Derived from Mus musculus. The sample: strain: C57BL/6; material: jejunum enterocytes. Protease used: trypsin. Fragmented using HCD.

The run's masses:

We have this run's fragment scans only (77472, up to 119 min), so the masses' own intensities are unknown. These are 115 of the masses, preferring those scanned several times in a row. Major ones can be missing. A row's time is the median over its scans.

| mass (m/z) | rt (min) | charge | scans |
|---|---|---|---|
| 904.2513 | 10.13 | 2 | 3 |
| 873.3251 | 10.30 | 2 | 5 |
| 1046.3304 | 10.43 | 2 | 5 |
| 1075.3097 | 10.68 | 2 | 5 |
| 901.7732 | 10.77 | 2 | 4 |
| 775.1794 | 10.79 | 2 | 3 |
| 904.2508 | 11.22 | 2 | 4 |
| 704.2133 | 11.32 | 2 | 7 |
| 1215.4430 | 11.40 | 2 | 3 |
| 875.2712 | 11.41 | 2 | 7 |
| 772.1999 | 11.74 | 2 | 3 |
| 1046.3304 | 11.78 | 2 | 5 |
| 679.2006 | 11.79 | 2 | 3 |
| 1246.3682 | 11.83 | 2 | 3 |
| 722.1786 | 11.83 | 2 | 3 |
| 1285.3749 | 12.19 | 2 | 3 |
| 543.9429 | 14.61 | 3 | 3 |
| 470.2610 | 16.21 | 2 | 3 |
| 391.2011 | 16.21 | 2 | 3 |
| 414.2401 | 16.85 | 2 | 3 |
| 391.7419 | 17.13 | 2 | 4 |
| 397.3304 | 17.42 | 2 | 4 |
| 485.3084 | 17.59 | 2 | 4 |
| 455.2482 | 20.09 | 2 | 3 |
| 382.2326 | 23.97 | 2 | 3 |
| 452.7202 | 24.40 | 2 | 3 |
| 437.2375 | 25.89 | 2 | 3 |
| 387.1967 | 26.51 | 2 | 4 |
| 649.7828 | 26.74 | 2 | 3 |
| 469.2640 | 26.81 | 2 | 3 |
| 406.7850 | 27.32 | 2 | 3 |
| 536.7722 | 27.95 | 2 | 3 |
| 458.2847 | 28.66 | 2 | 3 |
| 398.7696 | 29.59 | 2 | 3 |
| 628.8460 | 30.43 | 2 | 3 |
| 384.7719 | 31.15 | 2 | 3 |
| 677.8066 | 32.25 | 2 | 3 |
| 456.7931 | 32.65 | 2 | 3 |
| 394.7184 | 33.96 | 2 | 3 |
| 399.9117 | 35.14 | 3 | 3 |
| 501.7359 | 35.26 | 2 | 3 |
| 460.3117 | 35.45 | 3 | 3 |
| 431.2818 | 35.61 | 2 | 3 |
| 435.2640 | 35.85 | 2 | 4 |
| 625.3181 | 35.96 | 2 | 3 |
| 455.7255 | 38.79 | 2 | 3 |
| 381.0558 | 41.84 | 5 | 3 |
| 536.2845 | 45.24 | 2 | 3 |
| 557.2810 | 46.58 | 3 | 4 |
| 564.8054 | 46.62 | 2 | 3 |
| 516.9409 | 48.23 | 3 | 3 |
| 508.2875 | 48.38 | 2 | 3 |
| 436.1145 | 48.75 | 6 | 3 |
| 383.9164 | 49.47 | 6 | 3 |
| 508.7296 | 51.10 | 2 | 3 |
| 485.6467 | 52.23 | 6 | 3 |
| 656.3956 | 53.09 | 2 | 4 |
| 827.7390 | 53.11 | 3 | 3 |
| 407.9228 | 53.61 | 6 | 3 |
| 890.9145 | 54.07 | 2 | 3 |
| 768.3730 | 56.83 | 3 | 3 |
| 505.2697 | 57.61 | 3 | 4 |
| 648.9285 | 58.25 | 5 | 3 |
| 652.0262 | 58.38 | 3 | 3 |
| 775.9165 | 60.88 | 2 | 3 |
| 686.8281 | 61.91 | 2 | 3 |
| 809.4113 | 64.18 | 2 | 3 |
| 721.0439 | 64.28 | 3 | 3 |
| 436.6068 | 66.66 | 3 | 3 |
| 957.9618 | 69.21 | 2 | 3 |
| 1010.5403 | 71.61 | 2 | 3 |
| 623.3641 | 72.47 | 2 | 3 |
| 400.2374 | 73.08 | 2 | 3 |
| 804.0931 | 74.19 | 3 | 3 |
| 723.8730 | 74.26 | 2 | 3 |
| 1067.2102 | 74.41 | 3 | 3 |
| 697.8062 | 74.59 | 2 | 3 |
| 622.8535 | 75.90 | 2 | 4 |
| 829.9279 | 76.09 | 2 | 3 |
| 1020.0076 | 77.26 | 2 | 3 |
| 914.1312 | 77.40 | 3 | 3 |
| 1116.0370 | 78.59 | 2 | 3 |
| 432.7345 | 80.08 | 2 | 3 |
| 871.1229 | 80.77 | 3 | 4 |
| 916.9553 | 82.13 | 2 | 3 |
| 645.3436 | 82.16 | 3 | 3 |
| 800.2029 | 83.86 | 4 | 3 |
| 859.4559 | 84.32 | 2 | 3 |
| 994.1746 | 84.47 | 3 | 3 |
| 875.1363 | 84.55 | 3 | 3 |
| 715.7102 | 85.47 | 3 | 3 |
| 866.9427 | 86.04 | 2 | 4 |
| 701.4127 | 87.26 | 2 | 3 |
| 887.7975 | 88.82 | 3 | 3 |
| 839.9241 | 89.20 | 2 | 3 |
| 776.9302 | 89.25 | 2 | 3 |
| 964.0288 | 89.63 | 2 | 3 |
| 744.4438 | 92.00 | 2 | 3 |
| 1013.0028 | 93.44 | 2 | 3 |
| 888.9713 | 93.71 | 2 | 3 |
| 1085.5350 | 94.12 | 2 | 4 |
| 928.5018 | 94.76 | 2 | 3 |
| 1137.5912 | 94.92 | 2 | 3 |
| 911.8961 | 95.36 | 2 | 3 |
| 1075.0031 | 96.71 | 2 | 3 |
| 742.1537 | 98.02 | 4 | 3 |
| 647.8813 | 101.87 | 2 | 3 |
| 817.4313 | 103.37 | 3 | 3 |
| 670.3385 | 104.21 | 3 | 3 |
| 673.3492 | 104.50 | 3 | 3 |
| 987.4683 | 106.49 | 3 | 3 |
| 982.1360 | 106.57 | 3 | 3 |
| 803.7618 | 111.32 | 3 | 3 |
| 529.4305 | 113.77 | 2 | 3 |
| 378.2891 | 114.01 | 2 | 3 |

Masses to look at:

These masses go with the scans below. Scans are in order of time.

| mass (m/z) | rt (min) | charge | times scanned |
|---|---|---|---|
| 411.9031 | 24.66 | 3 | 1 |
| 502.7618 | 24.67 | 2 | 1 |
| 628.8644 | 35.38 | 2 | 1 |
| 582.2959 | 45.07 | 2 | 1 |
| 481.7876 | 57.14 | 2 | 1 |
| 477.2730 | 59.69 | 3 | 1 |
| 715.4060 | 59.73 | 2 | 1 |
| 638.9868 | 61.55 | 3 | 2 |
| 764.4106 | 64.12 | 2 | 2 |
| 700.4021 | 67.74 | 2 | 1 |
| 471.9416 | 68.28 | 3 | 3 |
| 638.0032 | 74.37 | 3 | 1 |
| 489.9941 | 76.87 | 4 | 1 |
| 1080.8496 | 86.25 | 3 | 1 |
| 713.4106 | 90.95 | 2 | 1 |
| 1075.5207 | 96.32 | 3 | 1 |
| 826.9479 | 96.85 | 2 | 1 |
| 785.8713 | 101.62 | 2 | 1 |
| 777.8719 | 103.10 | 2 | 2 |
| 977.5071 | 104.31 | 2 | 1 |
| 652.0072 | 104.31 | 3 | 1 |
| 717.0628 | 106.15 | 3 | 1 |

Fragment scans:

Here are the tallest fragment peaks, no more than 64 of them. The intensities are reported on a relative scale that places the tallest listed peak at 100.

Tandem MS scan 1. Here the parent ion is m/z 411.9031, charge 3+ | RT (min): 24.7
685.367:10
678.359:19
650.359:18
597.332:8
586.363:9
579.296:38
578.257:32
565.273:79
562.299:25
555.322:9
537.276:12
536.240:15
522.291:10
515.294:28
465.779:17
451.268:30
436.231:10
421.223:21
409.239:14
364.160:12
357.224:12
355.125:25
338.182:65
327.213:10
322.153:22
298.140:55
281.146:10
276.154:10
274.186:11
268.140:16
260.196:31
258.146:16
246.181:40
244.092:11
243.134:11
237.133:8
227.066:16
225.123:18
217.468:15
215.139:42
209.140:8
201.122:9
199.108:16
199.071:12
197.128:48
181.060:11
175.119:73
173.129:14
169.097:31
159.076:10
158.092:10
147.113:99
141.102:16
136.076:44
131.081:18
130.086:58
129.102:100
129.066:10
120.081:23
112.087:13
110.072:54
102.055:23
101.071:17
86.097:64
Labelled peaks:
- imm(L/I), 86.097
- imm(E), 102.055
- imm(R-NH3), 112.087
- imm(F), 120.081
- y1-H2O, 129.102
- y1-NH3, 130.086
- y1, 147.113
- y2-H2O, 258.146
- y2, 276.154
- b3, 327.213
- y5, 650.359
Best match: RIGKENFIEK
Confidence: 90%
Also possible: n/a

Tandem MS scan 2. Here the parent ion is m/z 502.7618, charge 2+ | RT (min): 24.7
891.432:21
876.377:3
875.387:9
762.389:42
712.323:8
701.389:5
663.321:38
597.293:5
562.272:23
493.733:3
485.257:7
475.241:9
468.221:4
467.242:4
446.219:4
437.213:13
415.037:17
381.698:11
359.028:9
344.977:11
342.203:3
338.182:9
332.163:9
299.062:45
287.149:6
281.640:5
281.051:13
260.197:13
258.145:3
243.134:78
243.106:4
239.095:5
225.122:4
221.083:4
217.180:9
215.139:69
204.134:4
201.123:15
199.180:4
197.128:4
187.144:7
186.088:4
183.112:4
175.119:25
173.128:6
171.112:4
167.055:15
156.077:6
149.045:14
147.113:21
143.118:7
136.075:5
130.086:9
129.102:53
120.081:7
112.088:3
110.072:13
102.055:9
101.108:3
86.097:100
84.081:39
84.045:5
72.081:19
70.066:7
Labelled peaks:
- imm(V), 72.081
- imm(E-H2O), 84.045
- imm(L/I), 86.097
- imm(E), 102.055
- imm(H), 110.072
- imm(R-NH3), 112.088
- imm(Y), 136.075
- VT-CO internal, 173.128
- y1, 175.119
- VT-H2O internal, 183.112
- VT internal, 201.123
- a2, 215.139
- b2-H2O, 225.122
- b2, 243.134
- y4++, 281.640
- y5++, 332.163
- y2, 338.182
- b3, 342.203
- y6++, 381.698
- y7-H2O++, 437.213
- y7++, 446.219
- y3, 475.241
- y4, 562.272
- y5, 663.321
- y6, 762.389
- y7, 891.432
Best match: IEVTSHYR
Confidence: 99%
Also possible: n/a

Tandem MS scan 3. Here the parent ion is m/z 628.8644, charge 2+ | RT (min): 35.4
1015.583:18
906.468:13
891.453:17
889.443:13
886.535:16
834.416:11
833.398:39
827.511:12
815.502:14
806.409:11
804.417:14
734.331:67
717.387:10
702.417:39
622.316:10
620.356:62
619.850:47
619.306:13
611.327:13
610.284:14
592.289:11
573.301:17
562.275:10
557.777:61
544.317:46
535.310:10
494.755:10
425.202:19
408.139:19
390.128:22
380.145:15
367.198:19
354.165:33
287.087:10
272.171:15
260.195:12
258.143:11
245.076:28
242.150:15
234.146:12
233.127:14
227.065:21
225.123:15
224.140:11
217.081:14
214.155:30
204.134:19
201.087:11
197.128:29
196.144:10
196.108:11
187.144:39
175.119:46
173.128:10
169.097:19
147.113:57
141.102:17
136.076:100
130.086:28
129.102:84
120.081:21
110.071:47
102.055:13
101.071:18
Labelled peaks:
- a1, 101.071
- imm(E), 102.055
- y1-H2O, 129.102
- y1-NH3, 130.086
- y1, 147.113
- a2, 214.155
- b2-H2O, 224.140
- b2-NH3, 225.123
- b2, 242.150
- y2, 260.195
- b3-NH3, 354.165
- b4-NH3, 425.202
- precursor-H2O++, 619.850
- precursor-NH3++, 620.356
- y6, 702.417
- y7, 815.502
- y8, 886.535
- y9, 1015.583
Best match: QLEALGQEKLK
Confidence: 99%
Also possible: n/a

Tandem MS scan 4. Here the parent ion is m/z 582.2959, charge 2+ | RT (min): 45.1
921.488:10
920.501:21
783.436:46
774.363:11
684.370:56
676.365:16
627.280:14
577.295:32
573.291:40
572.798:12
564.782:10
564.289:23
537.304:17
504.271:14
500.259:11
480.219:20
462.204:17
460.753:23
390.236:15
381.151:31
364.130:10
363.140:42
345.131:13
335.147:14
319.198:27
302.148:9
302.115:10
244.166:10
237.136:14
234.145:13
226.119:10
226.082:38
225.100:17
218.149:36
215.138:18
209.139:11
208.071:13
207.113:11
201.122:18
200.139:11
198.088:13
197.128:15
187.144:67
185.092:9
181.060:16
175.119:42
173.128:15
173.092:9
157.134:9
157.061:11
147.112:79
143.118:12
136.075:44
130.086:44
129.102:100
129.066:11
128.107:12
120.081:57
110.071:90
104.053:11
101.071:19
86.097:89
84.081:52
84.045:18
Labelled peaks:
- imm(K-NH3), 84.081
- imm(H), 110.071
- imm(F), 120.081
- a1, 129.066
- y1-H2O, 129.102
- y1-NH3, 130.086
- y1, 147.112
- b1, 157.061
- AT internal, 173.092
- y2-H2O, 200.139
- y2-NH3, 201.122
- HV-CO internal, 209.139
- y2, 218.149
- SH internal, 225.100
- b2-H2O, 226.082
- HV internal, 237.136
- y3, 319.198
- b3-H2O, 363.140
- b3-NH3, 364.130
- b3, 381.151
- y4, 390.236
- y8++, 460.753
- b4-H2O, 462.204
- b4, 480.219
- y9++, 504.271
- y5, 537.304
- precursor-H2O++, 573.291
- b5, 627.280
- y6, 684.370
- b6, 774.363
- y7, 783.436
- y8, 920.501
Best match: [Acetyl]-NSHVFFATAK
Confidence: 90%
Also possible: n/a

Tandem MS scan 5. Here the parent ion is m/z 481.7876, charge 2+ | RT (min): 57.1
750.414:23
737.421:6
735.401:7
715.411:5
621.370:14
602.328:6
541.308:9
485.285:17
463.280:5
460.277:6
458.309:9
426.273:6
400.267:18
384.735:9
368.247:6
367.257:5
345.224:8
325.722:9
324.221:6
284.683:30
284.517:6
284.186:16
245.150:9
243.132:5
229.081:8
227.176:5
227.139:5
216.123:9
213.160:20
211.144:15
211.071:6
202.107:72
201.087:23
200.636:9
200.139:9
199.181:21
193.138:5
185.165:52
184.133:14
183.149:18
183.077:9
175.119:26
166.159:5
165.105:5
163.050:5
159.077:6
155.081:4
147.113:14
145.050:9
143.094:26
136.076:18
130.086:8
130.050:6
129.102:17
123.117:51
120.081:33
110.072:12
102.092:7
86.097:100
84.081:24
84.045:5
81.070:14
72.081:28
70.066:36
Labelled peaks:
- imm(V), 72.081
- imm(E-H2O), 84.045
- imm(L/I), 86.097
- imm(Y), 136.076
- y1, 175.119
- a2, 185.165
- b2, 213.160
- y3, 345.224
- y4, 458.309
- y5, 621.370
- y6, 750.414
Best match: VLEYLAVR
Confidence: 99%
Also possible: n/a

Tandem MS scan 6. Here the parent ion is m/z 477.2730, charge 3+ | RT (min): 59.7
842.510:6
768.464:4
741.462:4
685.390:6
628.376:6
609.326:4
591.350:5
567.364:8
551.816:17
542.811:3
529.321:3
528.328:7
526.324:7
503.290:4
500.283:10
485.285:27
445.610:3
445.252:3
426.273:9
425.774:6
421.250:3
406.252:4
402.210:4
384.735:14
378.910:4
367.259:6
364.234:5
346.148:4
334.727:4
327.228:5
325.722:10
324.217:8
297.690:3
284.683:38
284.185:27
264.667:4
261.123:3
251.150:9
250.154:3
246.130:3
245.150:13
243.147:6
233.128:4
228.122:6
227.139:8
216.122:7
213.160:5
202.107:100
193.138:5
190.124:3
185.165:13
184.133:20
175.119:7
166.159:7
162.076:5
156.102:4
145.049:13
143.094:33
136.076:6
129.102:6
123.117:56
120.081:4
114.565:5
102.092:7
Labelled peaks:
- imm(F), 120.081
- y1, 175.119
- a2, 185.165
- b2, 213.160
- y4, 500.283
- y9-H2O++, 542.811
- y9++, 551.816
- y10++, 609.326
- y5, 628.376
- y6, 741.462
- y7, 842.510
Best match: VLDP[Oxidation]FTIKPLDR
Confidence: 30%
Also possible: another sequence or form, probability 70%

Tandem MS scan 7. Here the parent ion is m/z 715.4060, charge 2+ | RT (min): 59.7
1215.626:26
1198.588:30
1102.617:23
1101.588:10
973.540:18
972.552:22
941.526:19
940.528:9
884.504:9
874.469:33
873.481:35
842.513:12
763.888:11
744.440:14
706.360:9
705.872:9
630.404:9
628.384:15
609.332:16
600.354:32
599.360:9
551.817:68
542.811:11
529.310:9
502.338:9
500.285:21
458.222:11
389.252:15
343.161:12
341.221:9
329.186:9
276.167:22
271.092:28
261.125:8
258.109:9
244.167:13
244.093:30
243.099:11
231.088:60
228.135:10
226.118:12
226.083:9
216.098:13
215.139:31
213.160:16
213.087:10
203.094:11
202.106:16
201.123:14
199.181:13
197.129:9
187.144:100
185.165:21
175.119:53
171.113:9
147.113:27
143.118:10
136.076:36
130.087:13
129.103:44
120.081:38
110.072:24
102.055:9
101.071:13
Labelled peaks:
- imm(F), 120.081
- y1, 175.119
- a2, 185.165
- b2, 213.160
- y4, 500.285
- y9-H2O++, 542.811
- y9++, 551.817
- y10++, 609.332
- y5, 628.384
- y7, 842.513
- y8-NH3, 972.552
- y9, 1102.617
Best match: VLDP[Oxidation]FTIKPLDR
Confidence: 75%
Also possible: another sequence or form, probability 25%

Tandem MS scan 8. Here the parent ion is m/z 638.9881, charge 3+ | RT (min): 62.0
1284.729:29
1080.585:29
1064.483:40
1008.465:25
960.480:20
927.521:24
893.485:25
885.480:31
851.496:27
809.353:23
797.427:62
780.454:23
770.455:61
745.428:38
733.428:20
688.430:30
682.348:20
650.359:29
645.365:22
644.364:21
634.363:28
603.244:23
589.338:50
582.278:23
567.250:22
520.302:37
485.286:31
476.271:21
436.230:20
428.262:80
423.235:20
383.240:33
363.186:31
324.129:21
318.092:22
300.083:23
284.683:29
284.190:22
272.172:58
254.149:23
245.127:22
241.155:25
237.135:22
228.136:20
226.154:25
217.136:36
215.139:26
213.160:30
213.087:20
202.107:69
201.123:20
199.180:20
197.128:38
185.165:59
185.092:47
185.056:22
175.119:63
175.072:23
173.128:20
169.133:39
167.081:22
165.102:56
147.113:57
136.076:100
Labelled peaks:
- y1, 147.113
- y3, 383.240
- y4, 520.302
- y6, 780.454
- y7, 927.521
- y10, 1284.729
Best match: FC[Carbamidomethyl]ADHPFLFFIHHVK
Confidence: 90%
Also possible: n/a

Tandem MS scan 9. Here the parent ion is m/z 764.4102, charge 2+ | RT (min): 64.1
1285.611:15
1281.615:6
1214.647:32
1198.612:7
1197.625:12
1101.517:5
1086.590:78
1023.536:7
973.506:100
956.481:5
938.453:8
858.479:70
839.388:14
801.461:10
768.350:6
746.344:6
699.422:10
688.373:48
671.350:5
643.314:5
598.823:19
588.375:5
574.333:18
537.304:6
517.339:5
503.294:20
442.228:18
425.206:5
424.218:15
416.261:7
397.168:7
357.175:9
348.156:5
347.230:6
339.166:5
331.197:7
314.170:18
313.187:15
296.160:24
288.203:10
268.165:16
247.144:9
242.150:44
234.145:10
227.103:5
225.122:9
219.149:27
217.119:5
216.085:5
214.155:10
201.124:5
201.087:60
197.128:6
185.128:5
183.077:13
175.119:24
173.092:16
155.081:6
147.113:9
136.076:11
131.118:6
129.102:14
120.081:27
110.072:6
Labelled peaks: no assignments
Best match: no peptide assigned

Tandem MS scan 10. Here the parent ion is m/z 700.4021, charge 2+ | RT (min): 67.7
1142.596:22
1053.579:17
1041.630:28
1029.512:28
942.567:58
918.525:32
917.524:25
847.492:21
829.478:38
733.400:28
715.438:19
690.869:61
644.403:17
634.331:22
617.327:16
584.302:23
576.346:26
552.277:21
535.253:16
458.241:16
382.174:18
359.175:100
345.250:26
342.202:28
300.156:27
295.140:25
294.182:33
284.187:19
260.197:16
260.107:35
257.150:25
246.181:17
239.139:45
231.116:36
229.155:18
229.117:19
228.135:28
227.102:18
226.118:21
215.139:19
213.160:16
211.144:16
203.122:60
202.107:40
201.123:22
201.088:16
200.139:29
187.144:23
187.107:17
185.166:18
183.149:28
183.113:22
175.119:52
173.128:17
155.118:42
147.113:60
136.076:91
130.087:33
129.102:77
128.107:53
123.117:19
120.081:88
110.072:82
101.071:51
Labelled peaks:
- imm(Q), 101.071
- y1-H2O, 129.102
- y1-NH3, 130.087
- y1, 147.113
- a2, 203.122
- y2-NH3, 229.155
- b2, 231.116
- y2, 246.181
- DAI internal, 300.156
- y3, 345.250
- b3, 359.175
- b4, 458.241
- y11-H2O++, 576.346
- y6, 644.403
- y7, 715.438
- y8, 829.478
- y9, 942.567
- y10, 1041.630
Best match: VMQVLNADAIVVK
Confidence: 99%
Also possible: n/a

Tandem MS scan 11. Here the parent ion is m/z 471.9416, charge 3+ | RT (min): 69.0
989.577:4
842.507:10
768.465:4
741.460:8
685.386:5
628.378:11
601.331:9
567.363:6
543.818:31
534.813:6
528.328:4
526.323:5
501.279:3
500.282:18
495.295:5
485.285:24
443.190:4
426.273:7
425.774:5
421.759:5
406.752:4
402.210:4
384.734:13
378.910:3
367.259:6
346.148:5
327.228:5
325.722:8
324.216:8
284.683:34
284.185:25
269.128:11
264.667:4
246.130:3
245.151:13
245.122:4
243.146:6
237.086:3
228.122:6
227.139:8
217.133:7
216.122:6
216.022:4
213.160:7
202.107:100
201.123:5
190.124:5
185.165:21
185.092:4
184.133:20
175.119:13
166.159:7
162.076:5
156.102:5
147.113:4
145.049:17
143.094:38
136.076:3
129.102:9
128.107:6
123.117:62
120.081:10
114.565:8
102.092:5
Labelled peaks:
- imm(F), 120.081
- y1, 175.119
- a2, 185.165
- b2, 213.160
- y7++, 421.759
- y8++, 495.295
- y4, 500.282
- y9-H2O++, 534.813
- y9++, 543.818
- y10++, 601.331
- y5, 628.378
- y6, 741.460
- y7, 842.507
- y8, 989.577
Best match: VLDPFTIKPLDR
Confidence: 99%
Also possible: n/a

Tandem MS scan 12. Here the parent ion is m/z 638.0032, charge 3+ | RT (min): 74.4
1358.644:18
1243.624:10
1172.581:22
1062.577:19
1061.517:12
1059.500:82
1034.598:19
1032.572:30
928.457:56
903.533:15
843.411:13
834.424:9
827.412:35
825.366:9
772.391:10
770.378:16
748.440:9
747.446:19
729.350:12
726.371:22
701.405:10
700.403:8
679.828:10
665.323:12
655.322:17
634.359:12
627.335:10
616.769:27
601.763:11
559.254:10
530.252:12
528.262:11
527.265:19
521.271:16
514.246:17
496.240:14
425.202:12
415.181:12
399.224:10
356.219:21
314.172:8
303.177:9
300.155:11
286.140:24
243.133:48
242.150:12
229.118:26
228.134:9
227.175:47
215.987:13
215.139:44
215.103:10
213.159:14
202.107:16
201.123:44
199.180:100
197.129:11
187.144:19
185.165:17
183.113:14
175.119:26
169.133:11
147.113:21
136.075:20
Labelled peaks:
- y1, 175.119
- a2, 199.180
- EV-CO internal, 201.123
- VD internal, 215.103
- b2, 227.175
- EV internal, 229.118
- VDA internal, 286.140
- DAI internal, 300.155
- y2, 303.177
- VVD internal, 314.172
- b3, 356.219
- VDAI internal, 399.224
- y4, 527.265
- y9++, 530.252
- y5, 655.322
- y12++, 679.828
- y14-NH3++, 770.378
- y7, 827.412
- y15++, 843.411
- y8, 928.457
- y9, 1059.500
- y10, 1172.581
- y11, 1243.624
- y12, 1358.644
Best match: IIEVVDAIMTTAQSHQR
Confidence: 99%
Also possible: n/a
Apparently also in the isolation window: LEEGVLLSWTK (2+, m/z 637.85): y1 147.113, b2 243.133, y4 521.271, b5 528.262, y5 634.359, y8 903.533, y9 1032.572

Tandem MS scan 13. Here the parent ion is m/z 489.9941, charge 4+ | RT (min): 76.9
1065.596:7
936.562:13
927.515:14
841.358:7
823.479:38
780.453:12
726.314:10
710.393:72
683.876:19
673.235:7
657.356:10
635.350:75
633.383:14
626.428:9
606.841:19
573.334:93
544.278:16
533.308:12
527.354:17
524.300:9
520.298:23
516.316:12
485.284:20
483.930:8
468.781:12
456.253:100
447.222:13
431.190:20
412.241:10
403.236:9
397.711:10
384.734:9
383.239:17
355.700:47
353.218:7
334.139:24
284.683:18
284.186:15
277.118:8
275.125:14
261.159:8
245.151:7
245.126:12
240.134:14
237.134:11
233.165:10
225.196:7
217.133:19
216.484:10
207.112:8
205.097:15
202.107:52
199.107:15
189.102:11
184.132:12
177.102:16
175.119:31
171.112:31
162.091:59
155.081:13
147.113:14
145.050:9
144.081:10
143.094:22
Labelled peaks:
- y1, 147.113
- a1, 162.091
- y3, 383.239
- y4, 520.298
- y5, 633.383
- b5, 673.235
- y6, 780.453
- y7, 927.515
Best match: [Acetyl]-FC[Carbamidomethyl]ADHPFLFFIHHVK
Confidence: 40%
Also possible: another sequence or form, probability 60%

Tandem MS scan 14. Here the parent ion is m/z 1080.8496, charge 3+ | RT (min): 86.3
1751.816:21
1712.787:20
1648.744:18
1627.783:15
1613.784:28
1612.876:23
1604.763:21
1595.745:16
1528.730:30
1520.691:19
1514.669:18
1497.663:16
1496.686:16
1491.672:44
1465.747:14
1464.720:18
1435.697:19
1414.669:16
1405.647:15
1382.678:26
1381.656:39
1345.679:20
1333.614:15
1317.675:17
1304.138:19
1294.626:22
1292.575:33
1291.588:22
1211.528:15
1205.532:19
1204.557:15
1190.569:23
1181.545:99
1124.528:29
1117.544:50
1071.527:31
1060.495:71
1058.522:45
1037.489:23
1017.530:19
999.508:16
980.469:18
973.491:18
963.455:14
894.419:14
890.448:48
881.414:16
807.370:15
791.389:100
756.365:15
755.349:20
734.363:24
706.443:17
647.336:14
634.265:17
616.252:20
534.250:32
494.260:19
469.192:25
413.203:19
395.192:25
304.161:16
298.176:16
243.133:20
Labelled peaks:
- b2, 243.133
- y2, 304.161
- b4-H2O, 469.192
- y4, 534.250
- b5-H2O, 616.252
- b5, 634.265
- y5, 647.336
- y6, 734.363
- y14-NH3++, 756.365
- y7, 791.389
- b15++, 807.370
- y8, 890.448
- y9-CH4SO, 973.491
- y9, 1037.489
- y11-CH4SO, 1117.544
- y10, 1124.528
- y11, 1181.545
- y23++, 1190.569
- y12, 1294.626
- y25++, 1304.138
- y13, 1381.656
- y14-CH4SO, 1464.720
- b14-NH3, 1497.663
- b14, 1514.669
- y14, 1528.730
- b15-H2O, 1595.745
- y15, 1627.783
- b16, 1712.787
Best match: EIEDFVQSSGEHGVVVFSLGSM[Oxidation]VGSITEER
Confidence: 99%
Also possible: n/a

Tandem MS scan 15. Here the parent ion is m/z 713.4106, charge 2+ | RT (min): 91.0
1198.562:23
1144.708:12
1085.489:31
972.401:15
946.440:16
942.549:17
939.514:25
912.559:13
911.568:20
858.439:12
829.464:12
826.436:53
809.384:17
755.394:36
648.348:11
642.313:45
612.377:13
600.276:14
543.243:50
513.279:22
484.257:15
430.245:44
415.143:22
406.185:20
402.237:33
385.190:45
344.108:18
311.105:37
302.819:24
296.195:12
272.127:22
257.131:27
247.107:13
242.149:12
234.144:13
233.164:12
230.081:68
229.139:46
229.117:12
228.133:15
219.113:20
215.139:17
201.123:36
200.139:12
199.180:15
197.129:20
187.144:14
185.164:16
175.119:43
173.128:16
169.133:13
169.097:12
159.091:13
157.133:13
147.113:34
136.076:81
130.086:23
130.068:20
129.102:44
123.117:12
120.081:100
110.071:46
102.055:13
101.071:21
Labelled peaks:
- imm(Q), 101.071
- y1-H2O, 129.102
- y1-NH3, 130.086
- y1, 147.113
- a2, 229.139
- b2, 257.131
- b3, 385.190
- b4, 484.257
- y8, 829.464
- y9, 942.549
Best match: [Delta:H(2)C(2)]-VMQVLNADAIVVK
Confidence: 40%
Also possible: another sequence or form, probability 60%

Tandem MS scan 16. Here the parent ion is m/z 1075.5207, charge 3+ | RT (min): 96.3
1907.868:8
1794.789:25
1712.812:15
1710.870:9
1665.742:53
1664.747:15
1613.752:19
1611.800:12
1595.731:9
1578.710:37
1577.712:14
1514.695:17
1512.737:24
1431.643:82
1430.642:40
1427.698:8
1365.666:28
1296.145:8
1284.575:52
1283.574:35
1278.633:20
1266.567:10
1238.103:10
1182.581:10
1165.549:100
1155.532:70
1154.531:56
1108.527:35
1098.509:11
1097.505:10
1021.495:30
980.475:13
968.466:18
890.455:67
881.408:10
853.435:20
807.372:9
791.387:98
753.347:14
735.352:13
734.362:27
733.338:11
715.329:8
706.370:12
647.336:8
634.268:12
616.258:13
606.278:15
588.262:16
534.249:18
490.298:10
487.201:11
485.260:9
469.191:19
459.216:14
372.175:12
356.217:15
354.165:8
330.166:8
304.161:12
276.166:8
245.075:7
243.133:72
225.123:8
Against scan 14, this peptide measures about 15.99 Da lighter. Shared peaks include that scan's b15++, b16, y2, y4, y5, y6, y7 and y8. Moved by the same mass: that scan's y9 to 1021.495, y10 to 1108.527, y11 to 1165.549, y12 to 1278.633, y13 to 1365.666.
Labelled peaks:
- b2-H2O, 225.123
- b2, 243.133
- ED internal, 245.075
- y2, 304.161
- b3-H2O, 354.165
- b3, 372.175
- b4-H2O, 469.191
- b4, 487.201
- y4, 534.249
- a5, 606.278
- b5-H2O, 616.258
- b5, 634.268
- y5, 647.336
- b6-H2O, 715.329
- b6, 733.338
- y6, 734.362
- y7, 791.387
- b15++, 807.372
- y8, 890.455
- y9, 1021.495
- y10, 1108.527
- y11, 1165.549
- y23++, 1182.581
- y24-NH3++, 1238.103
- y12, 1278.633
- y25++, 1296.145
- y13, 1365.666
- y14, 1512.737
- b15-H2O, 1595.731
- y15, 1611.800
- b15, 1613.752
- y16, 1710.870
- b16, 1712.812
Best match: EIEDFVQSSGEHGVVVFSLGSMVGSITEER
Confidence: 99%
Also possible: n/a
Apparently also in the isolation window: IEIESFFEGEDFSETLTR (2+, m/z 1075.00): y2 276.166, b3 356.217, b4 485.260, y4 490.298, y6 706.370, y7 853.435, y8 968.466, y9 1097.505, y10 1154.531, y11 1283.574, y12 1430.642, y13 1577.712, y14 1664.747

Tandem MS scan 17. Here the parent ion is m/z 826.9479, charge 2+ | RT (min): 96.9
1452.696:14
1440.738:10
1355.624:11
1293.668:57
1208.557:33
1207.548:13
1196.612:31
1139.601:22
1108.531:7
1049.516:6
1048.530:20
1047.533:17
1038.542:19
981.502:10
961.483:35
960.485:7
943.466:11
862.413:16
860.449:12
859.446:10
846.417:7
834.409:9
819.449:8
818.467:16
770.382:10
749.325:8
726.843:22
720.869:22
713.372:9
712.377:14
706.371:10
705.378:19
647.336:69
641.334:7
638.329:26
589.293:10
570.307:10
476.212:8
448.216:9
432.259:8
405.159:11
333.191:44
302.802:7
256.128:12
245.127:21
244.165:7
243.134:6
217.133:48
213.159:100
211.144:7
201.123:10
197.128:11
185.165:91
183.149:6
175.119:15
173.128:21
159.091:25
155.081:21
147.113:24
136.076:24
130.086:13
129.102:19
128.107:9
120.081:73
Labelled peaks:
- imm(F), 120.081
- y1-H2O, 129.102
- y1-NH3, 130.086
- imm(Y), 136.076
- y1, 147.113
- PG internal, 155.081
- imm(W), 159.091
- a2, 185.165
- b2, 213.159
- FP-CO internal, 217.133
- FP internal, 245.127
- PGT internal, 256.128
- y2, 333.191
- y3, 432.259
- PGTGY internal, 476.212
- y9++, 570.307
- PGTGYL internal, 589.293
- y11-H2O++, 638.329
- y11++, 647.336
- y5, 705.378
- y12++, 720.869
- y6, 818.467
- y8, 1038.542
- b10, 1108.531
- y9, 1139.601
- y10, 1196.612
- y11, 1293.668
- y12, 1440.738
Best match: VIFPGTGYLC[Carbamidomethyl]LVWK
Confidence: 99%
Also possible: n/a

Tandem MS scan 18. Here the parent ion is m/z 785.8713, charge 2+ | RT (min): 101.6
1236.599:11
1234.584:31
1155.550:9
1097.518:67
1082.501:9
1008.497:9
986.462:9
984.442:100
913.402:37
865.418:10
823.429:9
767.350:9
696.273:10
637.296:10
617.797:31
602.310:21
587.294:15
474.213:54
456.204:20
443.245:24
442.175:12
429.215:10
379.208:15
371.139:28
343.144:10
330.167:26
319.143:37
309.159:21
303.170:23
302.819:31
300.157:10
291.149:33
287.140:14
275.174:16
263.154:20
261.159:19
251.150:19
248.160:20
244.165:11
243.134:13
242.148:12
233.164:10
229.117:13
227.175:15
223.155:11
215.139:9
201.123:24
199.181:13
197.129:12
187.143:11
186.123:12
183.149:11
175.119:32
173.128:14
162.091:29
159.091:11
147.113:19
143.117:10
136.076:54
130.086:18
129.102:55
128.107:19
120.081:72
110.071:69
Labelled peaks:
- imm(H), 110.071
- imm(F), 120.081
- a1, 162.091
- y1, 175.119
- HL-CO internal, 223.155
- HL internal, 251.150
- a2, 309.159
- b2-H2O, 319.143
- y3, 379.208
- b3-H2O, 456.204
- b3, 474.213
- b4, 587.294
- y10++, 617.797
- y5, 637.296
- y7, 913.402
- y8, 984.442
- y9, 1097.518
- y10, 1234.584
Best match: [Acetyl]-FFHLAFEEEFGR
Confidence: 65%
Also possible: another sequence or form, probability 35%

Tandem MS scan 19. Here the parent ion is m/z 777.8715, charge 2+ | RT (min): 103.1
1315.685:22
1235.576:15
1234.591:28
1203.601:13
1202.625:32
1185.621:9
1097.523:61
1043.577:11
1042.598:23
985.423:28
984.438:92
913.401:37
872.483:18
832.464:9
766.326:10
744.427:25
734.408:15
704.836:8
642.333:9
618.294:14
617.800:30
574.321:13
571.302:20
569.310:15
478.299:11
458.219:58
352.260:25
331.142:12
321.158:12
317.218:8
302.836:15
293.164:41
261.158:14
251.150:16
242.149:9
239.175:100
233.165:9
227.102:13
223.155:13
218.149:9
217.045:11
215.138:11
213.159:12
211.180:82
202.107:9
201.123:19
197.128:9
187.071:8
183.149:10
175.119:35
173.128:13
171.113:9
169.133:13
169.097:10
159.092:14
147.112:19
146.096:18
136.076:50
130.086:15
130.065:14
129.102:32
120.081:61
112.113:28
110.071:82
Labelled peaks:
- imm(H), 110.071
- imm(F), 120.081
- a1, 146.096
- y1, 175.119
- a2, 293.164
- b2, 321.158
- b3, 458.219
- b4, 571.302
- y10++, 617.800
- b5, 642.333
- y6, 766.326
- y7, 913.401
- y8, 984.438
- y9, 1097.523
- y10, 1234.591
Best match: [Delta:H(2)C(2)]-FFHLAFEEEFGR
Confidence: 70%
Also possible: another sequence or form, probability 30%

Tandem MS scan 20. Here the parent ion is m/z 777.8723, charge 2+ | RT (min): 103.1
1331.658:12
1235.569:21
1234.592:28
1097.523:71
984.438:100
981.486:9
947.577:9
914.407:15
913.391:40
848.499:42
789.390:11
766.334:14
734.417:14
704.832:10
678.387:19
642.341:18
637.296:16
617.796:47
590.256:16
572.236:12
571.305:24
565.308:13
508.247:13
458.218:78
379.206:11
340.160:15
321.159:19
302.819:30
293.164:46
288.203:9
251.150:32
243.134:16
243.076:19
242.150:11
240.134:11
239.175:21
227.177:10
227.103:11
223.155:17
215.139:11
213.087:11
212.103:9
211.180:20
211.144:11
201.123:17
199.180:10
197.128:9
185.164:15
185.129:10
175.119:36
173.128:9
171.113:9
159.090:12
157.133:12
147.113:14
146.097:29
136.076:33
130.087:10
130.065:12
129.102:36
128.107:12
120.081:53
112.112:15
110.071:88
Labelled peaks:
- imm(H), 110.071
- imm(F), 120.081
- a1, 146.097
- LA-CO internal, 157.133
- y1, 175.119
- LA internal, 185.129
- HL-CO internal, 223.155
- HL internal, 251.150
- a2, 293.164
- b2, 321.159
- y3, 379.206
- b3, 458.218
- y4, 508.247
- b4, 571.305
- y10++, 617.796
- y5, 637.296
- b5, 642.341
- y6, 766.334
- y7, 913.391
- y8, 984.438
- y9, 1097.523
- y10, 1234.592
Best match: [Delta:H(2)C(2)]-FFHLAFEEEFGR
Confidence: 85%
Also possible: another sequence or form, probability 15%

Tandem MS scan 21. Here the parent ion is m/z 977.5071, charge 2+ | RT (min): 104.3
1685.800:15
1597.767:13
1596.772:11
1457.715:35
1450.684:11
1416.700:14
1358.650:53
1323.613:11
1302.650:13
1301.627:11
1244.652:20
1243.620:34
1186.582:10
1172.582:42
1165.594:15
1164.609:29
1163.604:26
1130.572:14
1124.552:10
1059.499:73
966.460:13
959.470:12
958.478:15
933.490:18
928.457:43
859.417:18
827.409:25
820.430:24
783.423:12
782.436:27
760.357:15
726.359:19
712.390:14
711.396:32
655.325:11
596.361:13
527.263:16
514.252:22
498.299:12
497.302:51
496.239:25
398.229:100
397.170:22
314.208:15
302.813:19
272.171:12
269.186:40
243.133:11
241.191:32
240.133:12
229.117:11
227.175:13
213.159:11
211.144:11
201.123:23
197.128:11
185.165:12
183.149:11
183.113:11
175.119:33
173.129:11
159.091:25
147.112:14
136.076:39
Relative to scan 12, this peptide measures about 42.01 Da heavier. Shared peaks include that scan's y4, y5, y7, y8, y9, y10, y11 and y12. Shifted by that mass: scan 12's b2 to 269.186, b3 to 398.229.
Labelled peaks:
- y1, 175.119
- EV-CO internal, 201.123
- EV internal, 229.117
- a2, 241.191
- IE internal, 243.133
- b2, 269.186
- b3, 398.229
- b4, 497.302
- y4, 527.263
- b5, 596.361
- y5, 655.325
- b6, 711.396
- y6, 726.359
- b7, 782.436
- y7, 827.409
- y8, 928.457
- y9, 1059.499
- y10, 1172.582
- y11, 1243.620
- y12, 1358.650
- y13, 1457.715
Best match: [Acetyl]-IIEVVDAIMTTAQSHQR
Confidence: 85%
Also possible: another sequence or form, probability 15%

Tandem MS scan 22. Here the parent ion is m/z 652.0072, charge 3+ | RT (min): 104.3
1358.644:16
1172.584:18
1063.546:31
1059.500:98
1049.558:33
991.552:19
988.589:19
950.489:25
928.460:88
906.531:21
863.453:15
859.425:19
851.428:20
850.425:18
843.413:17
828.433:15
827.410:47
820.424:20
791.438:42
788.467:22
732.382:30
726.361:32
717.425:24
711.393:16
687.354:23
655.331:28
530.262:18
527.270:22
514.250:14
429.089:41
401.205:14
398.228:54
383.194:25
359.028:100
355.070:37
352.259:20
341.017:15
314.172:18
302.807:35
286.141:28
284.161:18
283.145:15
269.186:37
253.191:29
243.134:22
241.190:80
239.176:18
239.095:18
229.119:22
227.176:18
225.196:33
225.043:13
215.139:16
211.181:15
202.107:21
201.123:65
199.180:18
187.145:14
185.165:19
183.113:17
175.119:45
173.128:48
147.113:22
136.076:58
Same neutral mass as scan 21, at another charge and at about the same time. The peaks in common include scan 21's y4, y5, y6, y7, y8, y9, y10 and y12.
Labelled peaks:
- y1, 175.119
- a2, 241.190
- b2, 269.186
- VDA internal, 286.141
- VVD internal, 314.172
- b3, 398.228
- y4, 527.270
- y5, 655.331
- b6, 711.393
- y6, 726.361
- y7, 827.410
- y15++, 843.413
- y8, 928.460
- y9, 1059.500
- y10, 1172.584
- y12, 1358.644
Best match: [Acetyl]-IIEVVDAIMTTAQSHQR
Confidence: 75%
Also possible: another sequence or form, probability 25%

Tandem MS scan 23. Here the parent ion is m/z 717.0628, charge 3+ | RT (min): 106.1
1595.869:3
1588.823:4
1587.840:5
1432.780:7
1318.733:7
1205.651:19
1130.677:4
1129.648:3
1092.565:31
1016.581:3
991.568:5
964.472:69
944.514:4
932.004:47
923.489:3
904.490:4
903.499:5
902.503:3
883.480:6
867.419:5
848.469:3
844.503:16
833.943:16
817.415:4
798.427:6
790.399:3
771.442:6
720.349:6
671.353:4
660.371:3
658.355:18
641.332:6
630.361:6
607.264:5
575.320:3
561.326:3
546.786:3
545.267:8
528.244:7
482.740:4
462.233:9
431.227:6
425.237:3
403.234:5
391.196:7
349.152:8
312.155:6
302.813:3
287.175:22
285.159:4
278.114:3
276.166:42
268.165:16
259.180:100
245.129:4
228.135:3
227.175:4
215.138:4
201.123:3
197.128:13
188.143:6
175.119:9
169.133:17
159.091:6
Labelled peaks:
- PV-CO internal, 169.133
- y1, 175.119
- PV internal, 197.128
- LS internal, 201.123
- LI internal, 227.175
- NL internal, 228.135
- FP internal, 245.129
- a2, 259.180
- PVA internal, 268.165
- y2, 276.166
- YN internal, 278.114
- b2, 287.175
- AYN internal, 349.152
- y3, 391.196
- PVAY internal, 431.227
- AYNL internal, 462.233
- y8++, 482.740
- PVAYN internal, 545.267
- y9++, 546.786
- y5, 607.264
- PVAYNL internal, 658.355
- y6, 720.349
- y13++, 798.427
- y14++, 833.943
- y7, 867.419
- y15++, 883.480
- y16-NH3++, 923.489
- y16++, 932.004
- b8, 944.514
- y8, 964.472
- y9, 1092.565
- y10, 1205.651
- y11, 1318.733
- y12, 1432.780
Best match: [Delta:H(2)C(2)]-LFPVAYNLIKPFLSEDTR
Confidence: 80%
Also possible: another sequence or form, probability 20%

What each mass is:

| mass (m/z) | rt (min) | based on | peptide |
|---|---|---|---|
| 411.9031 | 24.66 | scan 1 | RIGKENFIEK |
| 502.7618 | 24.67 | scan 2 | IEVTSHYR |
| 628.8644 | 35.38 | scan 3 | QLEALGQEKLK |
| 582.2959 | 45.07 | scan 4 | [Acetyl]-NSHVFFATAK |
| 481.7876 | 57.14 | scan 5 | VLEYLAVR |
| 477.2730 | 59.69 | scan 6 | VLDP[Oxidation]FTIKPLDR (only a guess) |
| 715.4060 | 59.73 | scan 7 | VLDP[Oxidation]FTIKPLDR (uncertain) |
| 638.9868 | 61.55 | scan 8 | FC[Carbamidomethyl]ADHPFLFFIHHVK |
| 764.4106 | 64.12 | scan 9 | unknown |
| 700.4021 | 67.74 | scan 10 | VMQVLNADAIVVK |
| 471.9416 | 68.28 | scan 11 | VLDPFTIKPLDR |
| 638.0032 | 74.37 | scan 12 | IIEVVDAIMTTAQSHQR |
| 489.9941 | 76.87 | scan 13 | [Acetyl]-FC[Carbamidomethyl]ADHPFLFFIHHVK (only a guess) |
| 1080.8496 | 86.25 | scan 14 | EIEDFVQSSGEHGVVVFSLGSM[Oxidation]VGSITEER |
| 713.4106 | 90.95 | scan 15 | [Delta:H(2)C(2)]-VMQVLNADAIVVK (only a guess) |
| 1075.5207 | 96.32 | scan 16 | EIEDFVQSSGEHGVVVFSLGSMVGSITEER |
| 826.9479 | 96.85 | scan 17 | VIFPGTGYLC[Carbamidomethyl]LVWK |
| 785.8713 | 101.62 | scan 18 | [Acetyl]-FFHLAFEEEFGR (uncertain) |
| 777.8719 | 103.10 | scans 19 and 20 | [Delta:H(2)C(2)]-FFHLAFEEEFGR |
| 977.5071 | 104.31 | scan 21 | [Acetyl]-IIEVVDAIMTTAQSHQR |
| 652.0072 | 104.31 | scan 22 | [Acetyl]-IIEVVDAIMTTAQSHQR (uncertain) |
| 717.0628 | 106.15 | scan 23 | [Delta:H(2)C(2)]-LFPVAYNLIKPFLSEDTR (uncertain) |